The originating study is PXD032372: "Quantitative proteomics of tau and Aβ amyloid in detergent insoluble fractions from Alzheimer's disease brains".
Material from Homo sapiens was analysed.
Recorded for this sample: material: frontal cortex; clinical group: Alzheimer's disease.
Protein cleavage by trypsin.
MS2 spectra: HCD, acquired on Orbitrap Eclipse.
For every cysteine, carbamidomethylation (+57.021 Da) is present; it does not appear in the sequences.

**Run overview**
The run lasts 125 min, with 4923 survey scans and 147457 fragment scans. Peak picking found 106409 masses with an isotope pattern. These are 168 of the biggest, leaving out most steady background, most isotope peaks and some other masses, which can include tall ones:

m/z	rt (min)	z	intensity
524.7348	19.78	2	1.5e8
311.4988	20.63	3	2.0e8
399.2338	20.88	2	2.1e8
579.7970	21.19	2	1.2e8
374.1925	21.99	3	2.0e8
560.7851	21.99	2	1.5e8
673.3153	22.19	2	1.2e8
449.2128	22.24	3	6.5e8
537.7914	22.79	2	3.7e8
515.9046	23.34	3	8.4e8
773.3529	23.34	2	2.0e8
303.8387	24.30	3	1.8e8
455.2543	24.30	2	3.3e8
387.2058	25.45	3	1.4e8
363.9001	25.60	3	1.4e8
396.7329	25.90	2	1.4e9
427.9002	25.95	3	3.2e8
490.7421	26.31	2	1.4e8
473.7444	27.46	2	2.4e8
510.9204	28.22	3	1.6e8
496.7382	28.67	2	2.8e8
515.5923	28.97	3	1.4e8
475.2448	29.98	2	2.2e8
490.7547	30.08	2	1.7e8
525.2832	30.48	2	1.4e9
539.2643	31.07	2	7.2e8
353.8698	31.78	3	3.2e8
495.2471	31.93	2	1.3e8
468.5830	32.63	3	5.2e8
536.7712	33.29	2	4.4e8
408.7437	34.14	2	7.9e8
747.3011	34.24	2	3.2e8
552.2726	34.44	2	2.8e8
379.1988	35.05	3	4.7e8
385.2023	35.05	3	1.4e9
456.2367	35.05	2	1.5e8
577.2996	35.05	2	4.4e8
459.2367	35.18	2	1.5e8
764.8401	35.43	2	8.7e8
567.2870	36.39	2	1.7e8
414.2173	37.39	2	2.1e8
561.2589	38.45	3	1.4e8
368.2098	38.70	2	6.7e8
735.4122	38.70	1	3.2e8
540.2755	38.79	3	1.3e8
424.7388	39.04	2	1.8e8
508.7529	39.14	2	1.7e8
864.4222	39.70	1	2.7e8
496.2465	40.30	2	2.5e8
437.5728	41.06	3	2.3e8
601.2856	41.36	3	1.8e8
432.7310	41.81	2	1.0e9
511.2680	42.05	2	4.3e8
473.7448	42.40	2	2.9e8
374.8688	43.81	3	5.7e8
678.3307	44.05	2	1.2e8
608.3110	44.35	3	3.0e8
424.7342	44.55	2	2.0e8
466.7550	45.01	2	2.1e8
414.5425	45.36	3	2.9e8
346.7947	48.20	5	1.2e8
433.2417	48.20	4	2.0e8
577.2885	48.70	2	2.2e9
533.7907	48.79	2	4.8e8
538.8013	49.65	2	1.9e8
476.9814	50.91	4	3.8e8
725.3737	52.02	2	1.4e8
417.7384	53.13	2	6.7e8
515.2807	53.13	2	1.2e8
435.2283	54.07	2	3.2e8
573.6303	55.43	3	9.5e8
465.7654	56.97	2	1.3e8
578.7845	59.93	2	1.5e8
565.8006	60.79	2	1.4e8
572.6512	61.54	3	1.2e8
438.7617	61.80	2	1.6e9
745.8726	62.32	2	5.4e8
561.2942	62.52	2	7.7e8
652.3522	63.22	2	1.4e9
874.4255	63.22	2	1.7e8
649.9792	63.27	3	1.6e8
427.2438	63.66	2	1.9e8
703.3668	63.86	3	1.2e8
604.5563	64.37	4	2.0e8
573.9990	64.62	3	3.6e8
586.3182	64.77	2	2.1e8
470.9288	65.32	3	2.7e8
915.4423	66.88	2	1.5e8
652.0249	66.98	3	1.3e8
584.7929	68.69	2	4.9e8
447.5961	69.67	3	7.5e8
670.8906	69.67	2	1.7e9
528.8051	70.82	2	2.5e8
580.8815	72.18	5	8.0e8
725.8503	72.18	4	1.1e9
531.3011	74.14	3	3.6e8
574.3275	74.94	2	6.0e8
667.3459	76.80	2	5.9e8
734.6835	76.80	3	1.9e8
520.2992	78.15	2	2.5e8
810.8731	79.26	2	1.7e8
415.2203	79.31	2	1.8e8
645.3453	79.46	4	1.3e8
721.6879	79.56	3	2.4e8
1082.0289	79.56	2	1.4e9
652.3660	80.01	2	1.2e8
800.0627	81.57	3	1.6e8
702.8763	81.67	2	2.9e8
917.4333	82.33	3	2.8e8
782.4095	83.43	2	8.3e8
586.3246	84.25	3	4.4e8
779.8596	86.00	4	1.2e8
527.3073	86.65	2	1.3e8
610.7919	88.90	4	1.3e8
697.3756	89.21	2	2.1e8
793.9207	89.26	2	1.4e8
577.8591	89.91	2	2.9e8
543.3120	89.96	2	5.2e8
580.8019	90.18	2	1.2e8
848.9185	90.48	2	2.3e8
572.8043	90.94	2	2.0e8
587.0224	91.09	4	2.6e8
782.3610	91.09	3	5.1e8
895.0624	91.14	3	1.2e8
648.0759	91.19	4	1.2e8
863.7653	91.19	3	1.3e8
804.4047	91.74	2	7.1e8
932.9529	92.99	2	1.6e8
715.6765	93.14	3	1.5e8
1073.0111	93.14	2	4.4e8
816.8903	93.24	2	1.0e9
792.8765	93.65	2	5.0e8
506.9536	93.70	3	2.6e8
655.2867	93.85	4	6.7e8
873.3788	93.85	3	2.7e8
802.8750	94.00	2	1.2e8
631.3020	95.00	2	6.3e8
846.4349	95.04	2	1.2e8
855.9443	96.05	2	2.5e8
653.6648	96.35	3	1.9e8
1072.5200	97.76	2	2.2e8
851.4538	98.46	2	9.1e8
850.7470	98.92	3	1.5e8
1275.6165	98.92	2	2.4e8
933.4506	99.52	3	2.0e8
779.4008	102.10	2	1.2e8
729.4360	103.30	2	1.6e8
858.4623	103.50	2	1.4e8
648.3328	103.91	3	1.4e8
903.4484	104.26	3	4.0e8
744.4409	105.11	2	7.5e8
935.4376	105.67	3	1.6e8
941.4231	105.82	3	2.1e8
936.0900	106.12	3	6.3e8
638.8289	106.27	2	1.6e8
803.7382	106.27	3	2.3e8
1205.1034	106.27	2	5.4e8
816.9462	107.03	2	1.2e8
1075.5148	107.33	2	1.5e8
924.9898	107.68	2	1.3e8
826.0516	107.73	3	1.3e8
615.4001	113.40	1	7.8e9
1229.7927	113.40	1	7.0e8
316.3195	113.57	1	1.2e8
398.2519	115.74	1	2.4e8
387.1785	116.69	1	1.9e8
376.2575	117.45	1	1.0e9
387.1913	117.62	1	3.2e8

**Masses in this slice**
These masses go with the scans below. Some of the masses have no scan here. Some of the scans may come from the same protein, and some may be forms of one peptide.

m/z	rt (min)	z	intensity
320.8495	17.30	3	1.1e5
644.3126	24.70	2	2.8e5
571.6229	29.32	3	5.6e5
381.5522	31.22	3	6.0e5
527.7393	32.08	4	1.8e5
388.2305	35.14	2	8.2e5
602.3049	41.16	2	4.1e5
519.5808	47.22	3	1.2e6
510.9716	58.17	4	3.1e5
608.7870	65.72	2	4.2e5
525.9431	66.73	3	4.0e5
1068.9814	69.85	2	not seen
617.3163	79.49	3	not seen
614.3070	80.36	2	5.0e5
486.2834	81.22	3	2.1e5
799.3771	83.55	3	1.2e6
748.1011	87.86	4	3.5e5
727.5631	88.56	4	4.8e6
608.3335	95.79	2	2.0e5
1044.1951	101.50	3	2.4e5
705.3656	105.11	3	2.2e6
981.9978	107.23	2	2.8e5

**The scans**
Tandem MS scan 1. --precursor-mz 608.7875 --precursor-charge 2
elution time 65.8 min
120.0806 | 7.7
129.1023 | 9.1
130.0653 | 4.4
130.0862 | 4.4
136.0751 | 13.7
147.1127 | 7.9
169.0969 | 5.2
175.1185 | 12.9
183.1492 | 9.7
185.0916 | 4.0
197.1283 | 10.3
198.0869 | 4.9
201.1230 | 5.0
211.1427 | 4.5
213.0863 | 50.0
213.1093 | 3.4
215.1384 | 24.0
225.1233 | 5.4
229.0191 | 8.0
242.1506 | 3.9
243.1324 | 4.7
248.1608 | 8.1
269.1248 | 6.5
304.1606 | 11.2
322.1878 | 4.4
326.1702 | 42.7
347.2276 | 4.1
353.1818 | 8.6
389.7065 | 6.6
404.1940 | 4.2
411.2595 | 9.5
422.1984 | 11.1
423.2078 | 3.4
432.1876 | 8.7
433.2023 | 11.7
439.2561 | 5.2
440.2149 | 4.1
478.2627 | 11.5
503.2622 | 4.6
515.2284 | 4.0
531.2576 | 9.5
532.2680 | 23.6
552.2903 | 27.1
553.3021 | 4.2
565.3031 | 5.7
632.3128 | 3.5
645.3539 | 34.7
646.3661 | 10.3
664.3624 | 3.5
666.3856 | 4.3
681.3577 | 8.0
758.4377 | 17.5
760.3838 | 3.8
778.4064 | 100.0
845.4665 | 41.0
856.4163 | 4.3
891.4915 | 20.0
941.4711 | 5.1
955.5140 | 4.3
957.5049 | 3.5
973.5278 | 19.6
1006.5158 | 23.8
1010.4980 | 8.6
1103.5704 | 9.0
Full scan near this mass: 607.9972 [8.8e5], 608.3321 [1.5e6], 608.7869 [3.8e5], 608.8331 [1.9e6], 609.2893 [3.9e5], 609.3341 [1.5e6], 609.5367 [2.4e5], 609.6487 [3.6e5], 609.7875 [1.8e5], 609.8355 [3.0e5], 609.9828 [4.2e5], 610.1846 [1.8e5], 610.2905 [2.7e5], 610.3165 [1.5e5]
Assignments: none made
Candidate: no reliable match

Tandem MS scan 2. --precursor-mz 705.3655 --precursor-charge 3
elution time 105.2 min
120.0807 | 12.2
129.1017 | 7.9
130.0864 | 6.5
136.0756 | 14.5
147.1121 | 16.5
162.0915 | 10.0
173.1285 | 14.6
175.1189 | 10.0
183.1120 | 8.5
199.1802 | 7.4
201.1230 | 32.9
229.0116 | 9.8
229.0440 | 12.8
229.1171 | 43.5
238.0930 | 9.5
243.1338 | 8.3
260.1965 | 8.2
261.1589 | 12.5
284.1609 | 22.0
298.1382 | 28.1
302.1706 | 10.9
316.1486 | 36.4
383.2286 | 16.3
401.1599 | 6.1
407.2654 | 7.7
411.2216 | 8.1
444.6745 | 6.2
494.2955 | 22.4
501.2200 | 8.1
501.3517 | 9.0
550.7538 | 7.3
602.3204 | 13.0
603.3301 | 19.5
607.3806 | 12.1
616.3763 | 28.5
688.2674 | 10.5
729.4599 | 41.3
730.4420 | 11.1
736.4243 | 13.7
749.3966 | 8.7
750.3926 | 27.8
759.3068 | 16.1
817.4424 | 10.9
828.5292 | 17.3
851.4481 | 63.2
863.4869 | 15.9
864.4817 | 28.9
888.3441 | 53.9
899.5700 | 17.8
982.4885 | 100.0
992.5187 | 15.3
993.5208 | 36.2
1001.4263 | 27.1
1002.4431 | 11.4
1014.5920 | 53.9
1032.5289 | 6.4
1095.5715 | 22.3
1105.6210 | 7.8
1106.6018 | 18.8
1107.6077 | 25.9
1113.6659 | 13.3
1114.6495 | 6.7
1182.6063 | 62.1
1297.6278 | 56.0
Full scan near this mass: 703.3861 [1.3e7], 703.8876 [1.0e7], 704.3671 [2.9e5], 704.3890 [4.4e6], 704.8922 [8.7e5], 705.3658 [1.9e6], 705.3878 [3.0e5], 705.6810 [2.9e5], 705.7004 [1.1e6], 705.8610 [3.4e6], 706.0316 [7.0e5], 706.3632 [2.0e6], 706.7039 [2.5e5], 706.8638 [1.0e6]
Assignments: y1 = 175.1189 | y7 = 817.4424 | y9 = 1032.5289 | y18^2+ = 993.5208 | Imm-Y = 136.0756
Candidate: QDAVHAILAYSQSAEELLR - low, 60%; alternatively KDADANAGLTSCPRAKPSVR - very low, 15%
Different peptides fit this precursor.

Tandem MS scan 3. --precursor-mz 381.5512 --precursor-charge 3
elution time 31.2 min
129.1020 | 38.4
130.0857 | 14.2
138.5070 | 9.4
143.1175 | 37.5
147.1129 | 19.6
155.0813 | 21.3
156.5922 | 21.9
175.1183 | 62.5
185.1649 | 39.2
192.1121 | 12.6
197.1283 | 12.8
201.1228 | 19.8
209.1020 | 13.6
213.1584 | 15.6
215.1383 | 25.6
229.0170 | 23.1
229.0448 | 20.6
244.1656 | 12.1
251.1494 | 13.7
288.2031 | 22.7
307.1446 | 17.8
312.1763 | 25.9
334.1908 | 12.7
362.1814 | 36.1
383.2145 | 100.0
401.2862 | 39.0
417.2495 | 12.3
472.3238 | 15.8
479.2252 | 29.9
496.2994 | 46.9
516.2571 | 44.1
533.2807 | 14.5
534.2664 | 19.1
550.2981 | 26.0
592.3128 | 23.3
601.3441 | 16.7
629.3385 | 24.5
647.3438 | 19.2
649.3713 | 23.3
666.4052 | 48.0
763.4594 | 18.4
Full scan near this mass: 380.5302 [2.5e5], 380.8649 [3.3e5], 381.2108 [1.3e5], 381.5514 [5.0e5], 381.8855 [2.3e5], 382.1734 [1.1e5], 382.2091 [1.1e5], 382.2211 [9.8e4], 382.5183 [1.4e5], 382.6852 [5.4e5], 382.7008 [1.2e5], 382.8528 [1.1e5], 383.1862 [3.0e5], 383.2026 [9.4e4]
Assignments: y1 = 175.1183 | y2 = 312.1763 | y2^2+ = 156.5922 | y3 = 383.2145 | y3^2+ = 192.1121 | y4 = 496.2994 | y6 = 666.4052 | y7 = 763.4594 | b5 = 534.2664 | b6 = 647.3438 | y6-NH3 = 649.3713 | b3-H2O = 362.1814 | b5-H2O = 516.2571 | b6-H2O = 629.3385 | a2 = 215.1383 | PG internal = 155.0813 | AH internal = 209.1020 | LH internal = 251.1494
Candidate: ELHPGLLAHR - very high, 99%

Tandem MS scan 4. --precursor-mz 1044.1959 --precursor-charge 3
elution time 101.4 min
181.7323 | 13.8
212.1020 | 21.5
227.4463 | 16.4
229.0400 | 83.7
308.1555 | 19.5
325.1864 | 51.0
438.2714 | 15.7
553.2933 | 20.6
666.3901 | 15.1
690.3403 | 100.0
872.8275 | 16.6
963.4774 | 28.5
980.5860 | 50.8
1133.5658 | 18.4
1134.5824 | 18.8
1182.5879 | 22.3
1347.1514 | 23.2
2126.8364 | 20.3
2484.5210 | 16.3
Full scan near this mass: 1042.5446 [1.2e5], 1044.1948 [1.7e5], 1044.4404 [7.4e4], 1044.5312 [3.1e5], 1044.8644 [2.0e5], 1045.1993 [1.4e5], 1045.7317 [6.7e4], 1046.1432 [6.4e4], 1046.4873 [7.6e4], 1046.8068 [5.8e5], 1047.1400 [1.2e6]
Assignments: y7 = 690.3403 | y10 = 963.4774 | y12 = 1133.5658 | y23^2+ = 1182.5879 | y26^2+ = 1347.1514 | b2 = 212.1020 | b3 = 325.1864 | b4 = 438.2714 | b5 = 553.2933 | b6 = 666.3901 | b3-NH3 = 308.1555
Candidate: NPLLDLTALEDKPLDEGYGISSVPSASNSK - high, 90%

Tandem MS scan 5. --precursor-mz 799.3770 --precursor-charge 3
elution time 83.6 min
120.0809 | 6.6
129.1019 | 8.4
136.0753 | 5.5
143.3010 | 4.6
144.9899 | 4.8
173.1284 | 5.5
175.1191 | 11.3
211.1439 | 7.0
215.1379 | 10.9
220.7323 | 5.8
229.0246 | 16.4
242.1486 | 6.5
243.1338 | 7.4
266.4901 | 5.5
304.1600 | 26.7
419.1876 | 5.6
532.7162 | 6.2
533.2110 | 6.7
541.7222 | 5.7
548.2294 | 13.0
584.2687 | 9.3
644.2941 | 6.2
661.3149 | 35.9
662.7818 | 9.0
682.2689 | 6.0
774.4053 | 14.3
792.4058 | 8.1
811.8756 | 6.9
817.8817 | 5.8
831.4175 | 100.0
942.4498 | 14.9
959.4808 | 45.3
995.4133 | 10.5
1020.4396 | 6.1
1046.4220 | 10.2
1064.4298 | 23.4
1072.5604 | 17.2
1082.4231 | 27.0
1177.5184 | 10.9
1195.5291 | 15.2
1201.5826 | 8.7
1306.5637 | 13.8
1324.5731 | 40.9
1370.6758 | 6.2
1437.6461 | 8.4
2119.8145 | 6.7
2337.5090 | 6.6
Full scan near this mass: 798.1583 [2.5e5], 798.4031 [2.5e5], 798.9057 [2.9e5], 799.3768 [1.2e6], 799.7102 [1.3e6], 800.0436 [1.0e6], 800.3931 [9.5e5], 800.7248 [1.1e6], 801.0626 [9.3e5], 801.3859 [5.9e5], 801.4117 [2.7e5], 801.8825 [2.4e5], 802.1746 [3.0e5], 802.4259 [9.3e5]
Assignments: y1 = 175.1191 | y2 = 304.1600 | y3 = 419.1876 | y4 = 548.2294 | y5 = 661.3149 | y6 = 774.4053 | y7 = 831.4175 | y8 = 959.4808 | y9 = 1072.5604 | y10 = 1201.5826 | b2 = 243.1338 | b9 = 995.4133 | b10 = 1082.4231 | b10^2+ = 541.7222 | b11 = 1195.5291 | b12 = 1324.5731 | b12^2+ = 662.7818 | b13 = 1437.6461 | b15^2+ = 811.8756 | y5-NH3 = 644.2941 | y8-NH3 = 942.4498 | b10-H2O = 1064.4298 | b10-H2O^2+ = 532.7162 | b10-NH3^2+ = 533.2110 | b11-H2O = 1177.5184 | b12-H2O = 1306.5637 | a2 = 215.1379 | LQ internal = 242.1486
Candidate: ELAGQHEDDSLELQGLLEDER - very high, 99%

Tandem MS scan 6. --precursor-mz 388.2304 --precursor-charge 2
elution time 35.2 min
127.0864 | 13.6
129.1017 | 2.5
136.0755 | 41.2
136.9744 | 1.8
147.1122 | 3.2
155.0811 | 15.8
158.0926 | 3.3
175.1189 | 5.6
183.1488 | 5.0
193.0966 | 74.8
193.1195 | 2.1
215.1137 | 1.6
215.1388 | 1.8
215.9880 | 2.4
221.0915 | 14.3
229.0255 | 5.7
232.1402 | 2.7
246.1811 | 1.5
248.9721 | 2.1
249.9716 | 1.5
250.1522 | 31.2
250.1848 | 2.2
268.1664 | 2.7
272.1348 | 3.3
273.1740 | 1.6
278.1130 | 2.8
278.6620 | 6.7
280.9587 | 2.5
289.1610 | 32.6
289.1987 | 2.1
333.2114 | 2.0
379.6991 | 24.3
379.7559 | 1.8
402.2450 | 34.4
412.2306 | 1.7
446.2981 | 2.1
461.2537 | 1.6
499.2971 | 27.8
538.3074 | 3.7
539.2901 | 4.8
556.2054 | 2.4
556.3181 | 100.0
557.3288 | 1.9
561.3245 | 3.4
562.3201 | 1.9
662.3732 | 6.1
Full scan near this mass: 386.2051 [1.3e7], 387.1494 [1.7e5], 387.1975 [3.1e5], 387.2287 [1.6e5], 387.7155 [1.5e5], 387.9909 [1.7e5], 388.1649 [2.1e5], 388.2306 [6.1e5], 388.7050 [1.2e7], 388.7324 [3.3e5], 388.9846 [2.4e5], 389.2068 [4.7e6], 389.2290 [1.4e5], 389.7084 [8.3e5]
Assignments: y1 = 147.1122 | y2 = 246.1811 | y3 = 333.2114 | y4 = 446.2981 | y5 = 561.3245 | y6 = 662.3732 | b2 = 215.1388 | y1-H2O = 129.1017
Candidate: LTDLSVK - high, 90%
Likely interfering peptide: GYGPLGGR, 2+, precursor 388.70. Ions: y1 = 175.1189 | b2 = 221.0915 | y2 = 232.1402 | b3 = 278.1130 | y3 = 289.1610 | y4 = 402.2450 | y5 = 499.2971 | y6 = 556.3181

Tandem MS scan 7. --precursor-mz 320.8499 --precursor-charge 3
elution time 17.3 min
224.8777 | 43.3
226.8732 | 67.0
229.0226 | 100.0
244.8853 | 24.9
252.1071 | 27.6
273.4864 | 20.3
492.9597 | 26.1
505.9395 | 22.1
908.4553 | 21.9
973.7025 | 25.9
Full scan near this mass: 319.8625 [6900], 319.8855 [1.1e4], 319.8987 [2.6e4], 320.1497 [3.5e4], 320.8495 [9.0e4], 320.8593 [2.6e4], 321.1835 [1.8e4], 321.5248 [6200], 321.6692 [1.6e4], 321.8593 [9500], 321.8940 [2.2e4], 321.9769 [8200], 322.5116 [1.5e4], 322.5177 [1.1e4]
Assignments: b2 = 252.1071
Candidate: HNLIQHAK - low, 60%

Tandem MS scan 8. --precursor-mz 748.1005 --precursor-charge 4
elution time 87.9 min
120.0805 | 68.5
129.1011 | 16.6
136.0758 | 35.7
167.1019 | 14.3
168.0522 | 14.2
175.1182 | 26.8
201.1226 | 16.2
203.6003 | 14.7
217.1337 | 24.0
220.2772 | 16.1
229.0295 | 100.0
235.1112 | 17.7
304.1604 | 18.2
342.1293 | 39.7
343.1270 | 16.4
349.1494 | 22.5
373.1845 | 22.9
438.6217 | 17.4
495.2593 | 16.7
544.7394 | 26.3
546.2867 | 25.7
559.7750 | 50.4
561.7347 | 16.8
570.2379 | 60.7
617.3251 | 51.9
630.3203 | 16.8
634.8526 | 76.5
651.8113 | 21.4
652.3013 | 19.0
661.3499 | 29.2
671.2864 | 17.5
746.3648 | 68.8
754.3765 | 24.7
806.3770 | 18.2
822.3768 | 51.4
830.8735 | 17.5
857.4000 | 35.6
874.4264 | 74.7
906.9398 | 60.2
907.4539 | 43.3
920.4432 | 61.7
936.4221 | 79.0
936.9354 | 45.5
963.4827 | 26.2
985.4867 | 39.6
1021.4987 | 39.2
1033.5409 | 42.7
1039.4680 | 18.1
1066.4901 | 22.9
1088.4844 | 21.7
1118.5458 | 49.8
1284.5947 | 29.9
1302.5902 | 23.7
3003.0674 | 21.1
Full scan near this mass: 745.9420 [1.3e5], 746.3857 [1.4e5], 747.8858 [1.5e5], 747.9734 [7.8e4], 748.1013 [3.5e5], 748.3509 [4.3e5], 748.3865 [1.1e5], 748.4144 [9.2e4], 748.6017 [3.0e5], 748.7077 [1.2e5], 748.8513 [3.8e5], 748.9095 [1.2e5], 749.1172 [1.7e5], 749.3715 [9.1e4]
Assignments: y1 = 175.1182 | y2 = 304.1604 | y4 = 546.2867 | y5 = 617.3251 | y6 = 746.3648 | y7 = 874.4264 | y8 = 1021.4987 | y9 = 1118.5458 | y9^2+ = 559.7750 | b9 = 1088.4844 | b9^2+ = 544.7394 | b11^2+ = 651.8113 | b14^2+ = 822.3768 | b16^2+ = 936.4221 | y7-NH3 = 857.4000 | b11-H2O = 1284.5947 | PED internal = 342.1293 | PFQ internal = 373.1845 | PEDLD internal = 570.2379 | Imm-F = 120.0805
Candidate: RIDEDESKDITPEDLDPFQEALEER - high, 90%

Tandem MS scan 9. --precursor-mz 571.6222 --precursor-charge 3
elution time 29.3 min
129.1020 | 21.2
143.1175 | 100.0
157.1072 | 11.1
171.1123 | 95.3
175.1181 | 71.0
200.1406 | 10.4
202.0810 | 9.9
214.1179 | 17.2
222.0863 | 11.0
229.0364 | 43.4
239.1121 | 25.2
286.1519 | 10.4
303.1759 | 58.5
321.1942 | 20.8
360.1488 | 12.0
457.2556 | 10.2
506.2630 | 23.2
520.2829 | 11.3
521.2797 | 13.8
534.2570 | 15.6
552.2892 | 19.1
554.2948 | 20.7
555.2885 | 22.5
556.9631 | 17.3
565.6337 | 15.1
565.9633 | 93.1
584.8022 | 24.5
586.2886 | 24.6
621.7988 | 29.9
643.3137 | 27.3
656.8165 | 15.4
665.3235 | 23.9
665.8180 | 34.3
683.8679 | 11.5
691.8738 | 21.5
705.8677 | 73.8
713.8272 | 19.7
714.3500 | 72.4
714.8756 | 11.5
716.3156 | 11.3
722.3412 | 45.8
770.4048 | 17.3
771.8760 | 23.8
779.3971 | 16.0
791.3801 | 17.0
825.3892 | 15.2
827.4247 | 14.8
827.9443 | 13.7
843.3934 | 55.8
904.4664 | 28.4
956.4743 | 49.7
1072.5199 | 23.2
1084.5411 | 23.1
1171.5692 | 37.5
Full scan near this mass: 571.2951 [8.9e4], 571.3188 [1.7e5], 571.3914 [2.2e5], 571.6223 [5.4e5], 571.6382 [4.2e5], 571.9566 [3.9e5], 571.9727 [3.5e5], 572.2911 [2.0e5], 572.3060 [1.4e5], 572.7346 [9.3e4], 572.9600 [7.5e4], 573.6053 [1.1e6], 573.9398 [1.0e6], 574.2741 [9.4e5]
Assignments: y5 = 506.2630 | y6 = 643.3137 | y7 = 714.3500 | y8 = 843.3934 | y9 = 956.4743 | y10 = 1084.5411 | y11 = 1171.5692 | y11^2+ = 586.2886 | y12^2+ = 621.7988 | y13^2+ = 665.3235 | y14^2+ = 722.3412 | y15^2+ = 771.8760 | b2 = 171.1123 | y1-H2O = 129.1020 | y8-H2O = 825.3892 | y10-NH3^2+ = 534.2570 | y13-NH3^2+ = 656.8165 | y14-NH3^2+ = 713.8272 | a2 = 143.1175 | NS internal = 202.0810 | VN internal = 214.1179 | NSAS internal = 360.1488
Candidate: VAVNSASQLEAHNSGTK - very high, 99%

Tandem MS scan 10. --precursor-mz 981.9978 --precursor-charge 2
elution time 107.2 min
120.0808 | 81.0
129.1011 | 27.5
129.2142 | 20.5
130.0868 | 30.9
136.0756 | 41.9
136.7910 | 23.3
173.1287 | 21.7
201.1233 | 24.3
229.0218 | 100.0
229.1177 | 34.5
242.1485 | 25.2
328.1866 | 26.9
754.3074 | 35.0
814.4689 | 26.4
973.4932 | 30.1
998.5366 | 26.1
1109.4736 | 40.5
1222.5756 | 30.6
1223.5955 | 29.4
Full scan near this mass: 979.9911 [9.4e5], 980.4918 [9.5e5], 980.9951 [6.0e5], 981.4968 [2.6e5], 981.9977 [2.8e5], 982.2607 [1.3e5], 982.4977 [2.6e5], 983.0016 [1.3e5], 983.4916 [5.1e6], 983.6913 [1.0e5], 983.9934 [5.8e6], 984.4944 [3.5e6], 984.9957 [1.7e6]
Assignments: y10 = 1222.5756 | b2 = 229.1177 | b3 = 328.1866 | a2 = 201.1233 | p-NH3^2+ = 973.4932 | Imm-F = 120.0808
Candidate: DLVVSQVISAEEFWANR - low, 55%

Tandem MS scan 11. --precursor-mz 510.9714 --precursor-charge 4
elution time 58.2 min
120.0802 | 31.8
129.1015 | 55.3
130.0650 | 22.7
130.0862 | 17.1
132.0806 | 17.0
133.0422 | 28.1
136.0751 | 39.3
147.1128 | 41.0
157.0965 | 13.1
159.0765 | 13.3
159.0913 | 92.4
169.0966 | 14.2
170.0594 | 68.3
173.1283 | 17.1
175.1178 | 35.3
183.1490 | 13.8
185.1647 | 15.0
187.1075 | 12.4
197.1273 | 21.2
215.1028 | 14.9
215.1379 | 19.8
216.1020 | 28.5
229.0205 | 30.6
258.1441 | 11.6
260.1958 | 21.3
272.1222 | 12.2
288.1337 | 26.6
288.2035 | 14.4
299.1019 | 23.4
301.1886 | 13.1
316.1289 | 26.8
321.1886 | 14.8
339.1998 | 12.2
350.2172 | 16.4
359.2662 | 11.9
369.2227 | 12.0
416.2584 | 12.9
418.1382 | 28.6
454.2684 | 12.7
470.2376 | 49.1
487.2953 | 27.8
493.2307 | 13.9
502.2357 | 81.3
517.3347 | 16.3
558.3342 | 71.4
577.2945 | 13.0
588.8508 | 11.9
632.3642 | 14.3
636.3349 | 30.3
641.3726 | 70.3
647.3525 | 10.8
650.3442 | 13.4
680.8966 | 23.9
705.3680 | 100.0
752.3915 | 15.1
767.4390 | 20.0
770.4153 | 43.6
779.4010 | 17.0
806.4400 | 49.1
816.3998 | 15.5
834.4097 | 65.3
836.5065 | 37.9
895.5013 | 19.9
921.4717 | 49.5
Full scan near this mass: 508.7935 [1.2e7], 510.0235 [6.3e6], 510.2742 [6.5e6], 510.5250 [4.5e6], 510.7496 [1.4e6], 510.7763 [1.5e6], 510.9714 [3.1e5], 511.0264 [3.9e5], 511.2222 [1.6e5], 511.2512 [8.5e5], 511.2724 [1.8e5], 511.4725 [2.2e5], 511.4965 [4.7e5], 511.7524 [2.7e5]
Assignments: y1 = 175.1178 | y4 = 577.2945 | b3 = 418.1382 | a1 = 133.0422
Candidate: CQELCCELEELQHHR - low, 60%
Likely interfering peptide: VIHLSNLPHSGYSDSAVLK, 4+, precursor 510.02. Ions: y1 = 147.1128 | y2 = 260.1958 | b3 = 350.2172 | y3 = 359.2662 | y5 = 517.3347 | y6 = 632.3642

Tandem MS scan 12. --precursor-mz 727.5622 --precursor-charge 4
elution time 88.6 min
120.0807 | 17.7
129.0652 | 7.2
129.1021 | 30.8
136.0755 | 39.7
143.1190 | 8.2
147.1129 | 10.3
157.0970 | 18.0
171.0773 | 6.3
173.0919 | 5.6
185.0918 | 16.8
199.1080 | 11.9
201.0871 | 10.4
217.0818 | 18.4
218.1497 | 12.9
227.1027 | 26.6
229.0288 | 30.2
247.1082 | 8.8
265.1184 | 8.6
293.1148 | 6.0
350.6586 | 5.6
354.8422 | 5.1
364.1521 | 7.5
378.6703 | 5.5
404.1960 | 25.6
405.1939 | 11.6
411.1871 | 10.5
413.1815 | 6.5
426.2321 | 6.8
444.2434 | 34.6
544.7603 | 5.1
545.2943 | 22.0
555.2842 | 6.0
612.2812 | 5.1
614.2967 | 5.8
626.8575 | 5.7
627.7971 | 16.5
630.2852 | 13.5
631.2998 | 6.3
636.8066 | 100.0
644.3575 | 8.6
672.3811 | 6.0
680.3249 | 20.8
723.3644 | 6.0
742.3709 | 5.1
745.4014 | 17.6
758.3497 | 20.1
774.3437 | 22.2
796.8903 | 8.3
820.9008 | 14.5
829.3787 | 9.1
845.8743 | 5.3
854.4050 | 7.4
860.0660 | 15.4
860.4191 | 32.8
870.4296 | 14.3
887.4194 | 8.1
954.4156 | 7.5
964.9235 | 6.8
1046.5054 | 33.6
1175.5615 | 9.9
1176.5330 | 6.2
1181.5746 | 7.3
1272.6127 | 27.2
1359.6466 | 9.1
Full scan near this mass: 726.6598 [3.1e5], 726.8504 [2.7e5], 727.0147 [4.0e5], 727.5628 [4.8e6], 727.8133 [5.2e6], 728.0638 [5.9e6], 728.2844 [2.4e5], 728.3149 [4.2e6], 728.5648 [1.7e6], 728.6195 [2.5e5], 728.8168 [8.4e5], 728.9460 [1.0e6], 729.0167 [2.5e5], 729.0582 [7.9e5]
Assignments: none made
Candidate: unknown

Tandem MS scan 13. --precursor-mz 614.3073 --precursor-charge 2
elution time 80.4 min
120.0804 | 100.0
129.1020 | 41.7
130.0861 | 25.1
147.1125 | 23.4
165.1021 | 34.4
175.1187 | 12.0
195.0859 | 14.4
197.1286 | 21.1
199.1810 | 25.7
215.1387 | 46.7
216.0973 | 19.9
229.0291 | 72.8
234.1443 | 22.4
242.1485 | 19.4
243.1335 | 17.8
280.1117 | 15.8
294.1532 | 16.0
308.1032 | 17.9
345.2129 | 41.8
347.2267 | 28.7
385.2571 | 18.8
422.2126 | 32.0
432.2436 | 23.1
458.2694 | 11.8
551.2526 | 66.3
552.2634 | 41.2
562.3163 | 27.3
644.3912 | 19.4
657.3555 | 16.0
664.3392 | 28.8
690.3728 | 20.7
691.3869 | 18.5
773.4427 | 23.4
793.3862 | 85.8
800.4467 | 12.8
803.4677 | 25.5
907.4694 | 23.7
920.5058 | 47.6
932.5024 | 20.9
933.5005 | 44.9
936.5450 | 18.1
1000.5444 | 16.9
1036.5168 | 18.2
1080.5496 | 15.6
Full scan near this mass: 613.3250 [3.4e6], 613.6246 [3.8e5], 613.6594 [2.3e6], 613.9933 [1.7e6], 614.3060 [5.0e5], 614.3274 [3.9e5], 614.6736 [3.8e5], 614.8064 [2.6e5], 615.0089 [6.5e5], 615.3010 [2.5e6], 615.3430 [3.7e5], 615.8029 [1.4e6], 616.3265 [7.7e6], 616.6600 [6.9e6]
Assignments: y1 = 147.1125 | y3 = 345.2129 | y4 = 432.2436 | y6 = 644.3912 | y7 = 773.4427 | y8 = 920.5058 | y9 = 1080.5496 | b2 = 308.1032 | y1-H2O = 129.1020 | y1-NH3 = 130.0861 | a2 = 280.1117 | Imm-F = 120.0804
Candidate: FCFEVLSPTK - very high, 99%

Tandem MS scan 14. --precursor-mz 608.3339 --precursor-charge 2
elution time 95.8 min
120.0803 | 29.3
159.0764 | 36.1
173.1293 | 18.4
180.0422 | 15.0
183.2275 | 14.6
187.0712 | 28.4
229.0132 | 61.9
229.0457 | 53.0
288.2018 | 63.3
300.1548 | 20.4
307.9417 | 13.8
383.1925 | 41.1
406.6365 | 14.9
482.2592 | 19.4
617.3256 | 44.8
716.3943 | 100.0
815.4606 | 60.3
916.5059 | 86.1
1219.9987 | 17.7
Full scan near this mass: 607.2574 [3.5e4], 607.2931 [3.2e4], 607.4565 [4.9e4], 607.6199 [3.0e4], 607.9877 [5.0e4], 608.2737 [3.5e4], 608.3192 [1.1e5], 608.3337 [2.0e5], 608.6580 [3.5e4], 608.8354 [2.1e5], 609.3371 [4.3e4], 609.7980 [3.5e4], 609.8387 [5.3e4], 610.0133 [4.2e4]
Assignments: y2 = 288.2018 | y5 = 617.3256 | y6 = 716.3943 | y7 = 815.4606 | y8 = 916.5059 | b2 = 187.0712 | b3 = 300.1548 | b4-H2O = 383.1925 | b5-H2O = 482.2592 | a2 = 159.0764
Candidate: DALTVVVDDLR - very high, 99%

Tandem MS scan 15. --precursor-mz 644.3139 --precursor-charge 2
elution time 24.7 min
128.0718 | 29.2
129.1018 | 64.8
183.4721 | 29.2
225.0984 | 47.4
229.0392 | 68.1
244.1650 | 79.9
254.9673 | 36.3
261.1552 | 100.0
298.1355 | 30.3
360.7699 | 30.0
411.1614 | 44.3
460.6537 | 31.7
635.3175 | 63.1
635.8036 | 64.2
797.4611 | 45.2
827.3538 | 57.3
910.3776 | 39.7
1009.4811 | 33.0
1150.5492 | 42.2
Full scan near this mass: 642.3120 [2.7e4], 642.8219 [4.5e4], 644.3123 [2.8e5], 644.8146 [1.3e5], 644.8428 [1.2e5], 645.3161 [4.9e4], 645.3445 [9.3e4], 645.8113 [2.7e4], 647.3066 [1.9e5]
Assignments: y2 = 261.1552 | y11 = 1150.5492 | b2 = 225.0984 | b4 = 411.1614 | b8 = 827.3538 | y1-H2O = 129.1018 | b9-H2O = 910.3776 | p-NH3^2+ = 635.8036
Candidate: HSDASLTDTVNK - high, 85%

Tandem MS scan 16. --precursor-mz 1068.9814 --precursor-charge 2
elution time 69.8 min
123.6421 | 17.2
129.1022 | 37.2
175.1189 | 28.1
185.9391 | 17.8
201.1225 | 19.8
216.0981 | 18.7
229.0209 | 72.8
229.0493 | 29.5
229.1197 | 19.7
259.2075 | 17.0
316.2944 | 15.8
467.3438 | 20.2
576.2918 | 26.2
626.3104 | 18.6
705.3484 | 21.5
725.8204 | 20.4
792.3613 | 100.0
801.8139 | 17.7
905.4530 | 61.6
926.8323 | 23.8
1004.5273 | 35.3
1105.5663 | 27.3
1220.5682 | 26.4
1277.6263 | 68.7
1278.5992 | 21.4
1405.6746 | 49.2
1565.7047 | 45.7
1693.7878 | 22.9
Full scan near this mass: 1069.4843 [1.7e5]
Assignments: y1 = 175.1189 | y4 = 576.2918 | y5 = 705.3484 | y6 = 792.3613 | y7 = 905.4530 | y8 = 1004.5273 | y9 = 1105.5663 | y11 = 1277.6263 | y12 = 1405.6746 | y13 = 1565.7047 | y14 = 1693.7878 | b2 = 229.1197 | a2 = 201.1225 | SQ internal = 216.0981
Candidate: DLSQQCQGDTVISECLQR - very high, 99%

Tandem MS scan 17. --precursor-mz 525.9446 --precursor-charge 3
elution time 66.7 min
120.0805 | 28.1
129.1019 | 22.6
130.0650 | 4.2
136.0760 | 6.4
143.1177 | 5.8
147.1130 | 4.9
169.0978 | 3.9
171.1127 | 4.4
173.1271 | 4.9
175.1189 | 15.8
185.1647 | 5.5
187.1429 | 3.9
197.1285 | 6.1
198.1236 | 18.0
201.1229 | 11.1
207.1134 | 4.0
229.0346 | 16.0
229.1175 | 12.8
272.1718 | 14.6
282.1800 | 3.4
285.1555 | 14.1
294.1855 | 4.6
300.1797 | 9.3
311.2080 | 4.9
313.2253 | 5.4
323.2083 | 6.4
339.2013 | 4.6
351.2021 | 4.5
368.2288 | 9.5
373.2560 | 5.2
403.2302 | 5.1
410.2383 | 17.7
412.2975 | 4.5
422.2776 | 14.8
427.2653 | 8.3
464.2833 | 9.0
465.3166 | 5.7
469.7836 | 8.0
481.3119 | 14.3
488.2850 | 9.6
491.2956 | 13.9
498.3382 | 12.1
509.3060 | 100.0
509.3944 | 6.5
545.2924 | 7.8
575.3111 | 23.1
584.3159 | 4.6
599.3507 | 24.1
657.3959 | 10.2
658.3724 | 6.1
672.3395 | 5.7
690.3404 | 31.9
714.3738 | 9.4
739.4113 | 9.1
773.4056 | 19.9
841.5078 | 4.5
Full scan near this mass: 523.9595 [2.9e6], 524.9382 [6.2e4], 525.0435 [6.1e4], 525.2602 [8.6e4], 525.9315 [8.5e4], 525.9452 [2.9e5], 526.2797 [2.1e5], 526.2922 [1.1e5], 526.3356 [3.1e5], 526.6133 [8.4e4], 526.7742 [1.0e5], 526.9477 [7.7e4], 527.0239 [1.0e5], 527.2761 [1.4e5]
Assignments: y1 = 175.1189 | y3 = 373.2560 | y4 = 488.2850 | y5 = 575.3111 | y6 = 690.3404 | b5 = 545.2924 | b6 = 658.3724 | b7 = 773.4056 | y6-H2O = 672.3395 | b2-H2O = 198.1236
Candidate: KSELSLDLDSDVVR - very high, 99%

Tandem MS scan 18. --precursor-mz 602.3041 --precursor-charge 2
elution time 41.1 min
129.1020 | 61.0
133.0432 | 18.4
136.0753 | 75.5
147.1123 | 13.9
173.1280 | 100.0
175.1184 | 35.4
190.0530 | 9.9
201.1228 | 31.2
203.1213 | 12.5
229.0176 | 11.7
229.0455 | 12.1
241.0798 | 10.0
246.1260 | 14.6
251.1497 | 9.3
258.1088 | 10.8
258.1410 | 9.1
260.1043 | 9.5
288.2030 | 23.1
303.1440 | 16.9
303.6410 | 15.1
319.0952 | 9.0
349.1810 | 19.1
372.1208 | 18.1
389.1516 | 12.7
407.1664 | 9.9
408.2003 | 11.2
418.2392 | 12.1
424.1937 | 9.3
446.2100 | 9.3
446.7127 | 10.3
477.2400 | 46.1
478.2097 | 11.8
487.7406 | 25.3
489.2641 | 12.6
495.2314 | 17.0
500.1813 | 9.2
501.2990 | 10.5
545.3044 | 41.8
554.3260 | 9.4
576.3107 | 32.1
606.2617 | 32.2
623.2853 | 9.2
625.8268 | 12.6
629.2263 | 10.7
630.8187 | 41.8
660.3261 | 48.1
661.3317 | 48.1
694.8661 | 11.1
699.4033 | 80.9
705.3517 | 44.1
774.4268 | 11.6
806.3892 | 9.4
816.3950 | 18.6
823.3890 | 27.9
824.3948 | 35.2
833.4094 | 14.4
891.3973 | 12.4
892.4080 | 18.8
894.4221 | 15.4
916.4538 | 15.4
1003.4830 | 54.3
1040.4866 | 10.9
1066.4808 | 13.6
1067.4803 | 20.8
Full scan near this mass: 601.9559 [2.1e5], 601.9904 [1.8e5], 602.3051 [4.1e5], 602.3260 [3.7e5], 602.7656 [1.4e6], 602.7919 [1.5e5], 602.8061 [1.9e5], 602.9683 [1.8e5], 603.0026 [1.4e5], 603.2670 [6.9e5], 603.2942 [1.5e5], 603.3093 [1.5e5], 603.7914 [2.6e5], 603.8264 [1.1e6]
Assignments: y1 = 147.1123 | y5 = 489.2641 | y7 = 699.4033 | y9 = 916.4538 | y10 = 1003.4830 | b2 = 201.1228 | y1-H2O = 129.1020 | y2-H2O = 258.1410 | a2 = 173.1280 | Imm-C(cam) = 133.0432
Candidate: SLSGCPIAAAEK - high, 90%
Likely interfering peptide: QASHAQLGDAYDQEIR, 3+, precursor 601.29. Ions: y1 = 175.1184 | y2 = 288.2030 | b4 = 424.1937 | b5 = 495.2314 | y4 = 545.3044 | b6 = 623.2853 | y5 = 660.3261 | y6 = 823.3890 | y9 = 1066.4808

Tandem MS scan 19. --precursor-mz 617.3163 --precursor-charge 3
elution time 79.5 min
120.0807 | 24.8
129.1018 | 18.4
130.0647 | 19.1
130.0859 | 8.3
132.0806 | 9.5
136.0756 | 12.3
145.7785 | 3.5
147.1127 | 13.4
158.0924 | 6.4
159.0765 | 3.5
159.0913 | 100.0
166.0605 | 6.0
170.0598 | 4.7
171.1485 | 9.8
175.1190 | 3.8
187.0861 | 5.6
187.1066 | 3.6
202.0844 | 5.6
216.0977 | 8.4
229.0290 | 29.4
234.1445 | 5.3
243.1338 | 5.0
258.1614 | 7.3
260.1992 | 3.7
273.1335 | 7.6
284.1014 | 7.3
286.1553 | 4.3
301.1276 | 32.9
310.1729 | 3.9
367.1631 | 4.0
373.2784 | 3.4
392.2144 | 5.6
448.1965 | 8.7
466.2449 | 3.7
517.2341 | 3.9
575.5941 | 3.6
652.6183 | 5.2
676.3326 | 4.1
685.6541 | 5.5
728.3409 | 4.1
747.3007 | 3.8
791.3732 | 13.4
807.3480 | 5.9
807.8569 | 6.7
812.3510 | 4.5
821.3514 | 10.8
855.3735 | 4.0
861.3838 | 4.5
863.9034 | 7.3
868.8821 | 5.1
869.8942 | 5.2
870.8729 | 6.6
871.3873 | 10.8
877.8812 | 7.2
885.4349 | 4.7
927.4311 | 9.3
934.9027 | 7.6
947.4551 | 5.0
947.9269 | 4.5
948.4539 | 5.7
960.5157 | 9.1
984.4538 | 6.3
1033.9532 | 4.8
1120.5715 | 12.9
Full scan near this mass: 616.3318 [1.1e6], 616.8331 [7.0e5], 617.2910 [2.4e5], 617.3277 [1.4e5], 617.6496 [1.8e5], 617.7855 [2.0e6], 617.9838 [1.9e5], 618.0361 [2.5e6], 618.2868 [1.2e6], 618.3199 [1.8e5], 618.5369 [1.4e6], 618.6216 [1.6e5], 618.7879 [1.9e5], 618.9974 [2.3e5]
Assignments: y1 = 147.1127 | y7 = 791.3732 | y9 = 947.4551 | y13^2+ = 676.3326 | b9 = 960.5157 | y1-H2O = 129.1018 | y1-NH3 = 130.0859 | y5-H2O^2+ = 286.1553 | Imm-F = 120.0807 | y9 isotope = 948.4539
Candidate: KLPCVSFAGVDSLDDVK - low, 55%

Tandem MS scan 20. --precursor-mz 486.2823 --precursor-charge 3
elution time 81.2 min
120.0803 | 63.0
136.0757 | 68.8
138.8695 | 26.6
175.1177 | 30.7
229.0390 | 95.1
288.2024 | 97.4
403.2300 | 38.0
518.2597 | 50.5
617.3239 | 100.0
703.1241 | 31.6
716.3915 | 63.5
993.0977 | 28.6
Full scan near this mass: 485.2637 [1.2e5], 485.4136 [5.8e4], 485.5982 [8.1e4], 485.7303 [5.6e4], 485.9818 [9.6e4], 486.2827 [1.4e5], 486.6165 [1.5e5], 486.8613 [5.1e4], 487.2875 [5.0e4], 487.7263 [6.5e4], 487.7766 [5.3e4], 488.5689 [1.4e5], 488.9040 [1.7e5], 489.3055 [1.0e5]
Against scan 14, this peptide measures about 241.17 Da heavier. Shared peaks include that scan's y2, y5 and y6.
Assignments: y1 = 175.1177 | y2 = 288.2024 | y3 = 403.2300 | y4 = 518.2597 | y5 = 617.3239 | y6 = 716.3915
Candidate: LKDALTVVVDDLR - very high, 99%

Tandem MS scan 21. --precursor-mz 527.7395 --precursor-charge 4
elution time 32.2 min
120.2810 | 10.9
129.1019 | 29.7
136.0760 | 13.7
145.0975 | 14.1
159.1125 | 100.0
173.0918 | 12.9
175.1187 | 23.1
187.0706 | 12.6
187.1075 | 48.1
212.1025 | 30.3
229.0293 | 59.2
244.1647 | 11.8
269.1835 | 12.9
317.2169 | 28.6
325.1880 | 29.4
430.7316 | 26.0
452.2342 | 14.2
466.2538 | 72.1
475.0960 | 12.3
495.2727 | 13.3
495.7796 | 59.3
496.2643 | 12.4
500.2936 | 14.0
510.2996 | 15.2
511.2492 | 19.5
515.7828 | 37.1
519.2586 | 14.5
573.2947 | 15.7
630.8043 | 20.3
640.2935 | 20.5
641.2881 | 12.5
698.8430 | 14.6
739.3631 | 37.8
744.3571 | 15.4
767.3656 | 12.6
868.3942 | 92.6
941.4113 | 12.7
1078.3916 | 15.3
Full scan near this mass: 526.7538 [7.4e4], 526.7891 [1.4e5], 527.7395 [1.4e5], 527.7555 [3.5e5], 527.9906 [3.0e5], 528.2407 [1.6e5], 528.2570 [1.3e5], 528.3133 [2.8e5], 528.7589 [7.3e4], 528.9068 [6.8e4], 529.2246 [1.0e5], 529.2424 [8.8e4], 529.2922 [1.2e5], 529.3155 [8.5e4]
Assignments: y1 = 175.1187 | y7^2+ = 430.7316 | y8^2+ = 466.2538 | y9^2+ = 515.7828 | y10^2+ = 573.2947 | y11^2+ = 630.8043 | b2 = 173.0918 | b10 = 1078.3916 | y6-NH3 = 744.3571 | a2 = 145.0975
Candidate: TAKDSDDDDDVAVTVDRDR - high, 90%

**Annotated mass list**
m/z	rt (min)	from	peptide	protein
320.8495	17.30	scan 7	HNLIQHAK (uncertain)	C3orf38, if the peptide is right
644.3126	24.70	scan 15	HSDASLTDTVNK	TASOR
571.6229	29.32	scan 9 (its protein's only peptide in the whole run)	VAVNSASQLEAHNSGTK	ZNF385D (rests on one peptide)
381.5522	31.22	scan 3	ELHPGLLAHR	ACAP3
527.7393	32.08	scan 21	TAKDSDDDDDVAVTVDRDR	STX1A
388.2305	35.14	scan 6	LTDLSVK	FYN
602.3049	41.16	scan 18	SLSGCPIAAAEK	MYT1L (or a close relative)
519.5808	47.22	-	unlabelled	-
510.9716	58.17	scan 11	CQELCCELEELQHHR (uncertain)	CCDC136, if the peptide is right
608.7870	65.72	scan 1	unlabelled	-
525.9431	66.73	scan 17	KSELSLDLDSDVVR	MYT1L
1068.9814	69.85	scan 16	DLSQQCQGDTVISECLQR	ACAP3
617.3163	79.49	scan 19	KLPCVSFAGVDSLDDVK (uncertain)	TASOR, if the peptide is right
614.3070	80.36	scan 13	FCFEVLSPTK	ACAP3
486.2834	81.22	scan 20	LKDALTVVVDDLR	ACAP3
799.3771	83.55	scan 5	ELAGQHEDDSLELQGLLEDER	CCDC136
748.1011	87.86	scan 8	RIDEDESKDITPEDLDPFQEALEER	MYT1L
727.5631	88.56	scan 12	unlabelled	-
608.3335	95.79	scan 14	DALTVVVDDLR	ACAP3
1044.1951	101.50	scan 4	NPLLDLTALEDKPLDEGYGISSVPSASNSK	GTF2H1
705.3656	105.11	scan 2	QDAVHAILAYSQSAEELLR (uncertain)	C3orf38, if the peptide is right
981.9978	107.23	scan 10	DLVVSQVISAEEFWANR (uncertain)	GTF2H1, if the peptide is right

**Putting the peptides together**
- Scans 3, 13, 14, 16 and 20: 5 peptides of Arf-GAP with coiled-coil, ANK repeat and PH domain-containing protein 3 (ACAP3, Q96P50). These scans cover residues 63-80, 304-316, 330-339 and 665-674 of its 834 residues.
- Scans 8, 17 and 18: 3 peptides of Myelin transcription factor 1-like protein (MYT1L, Q9UL68). These scans cover residues 246-259, 570-581 and 830-854 of its 1186 residues. 1 of the peptides could also come from a close relative.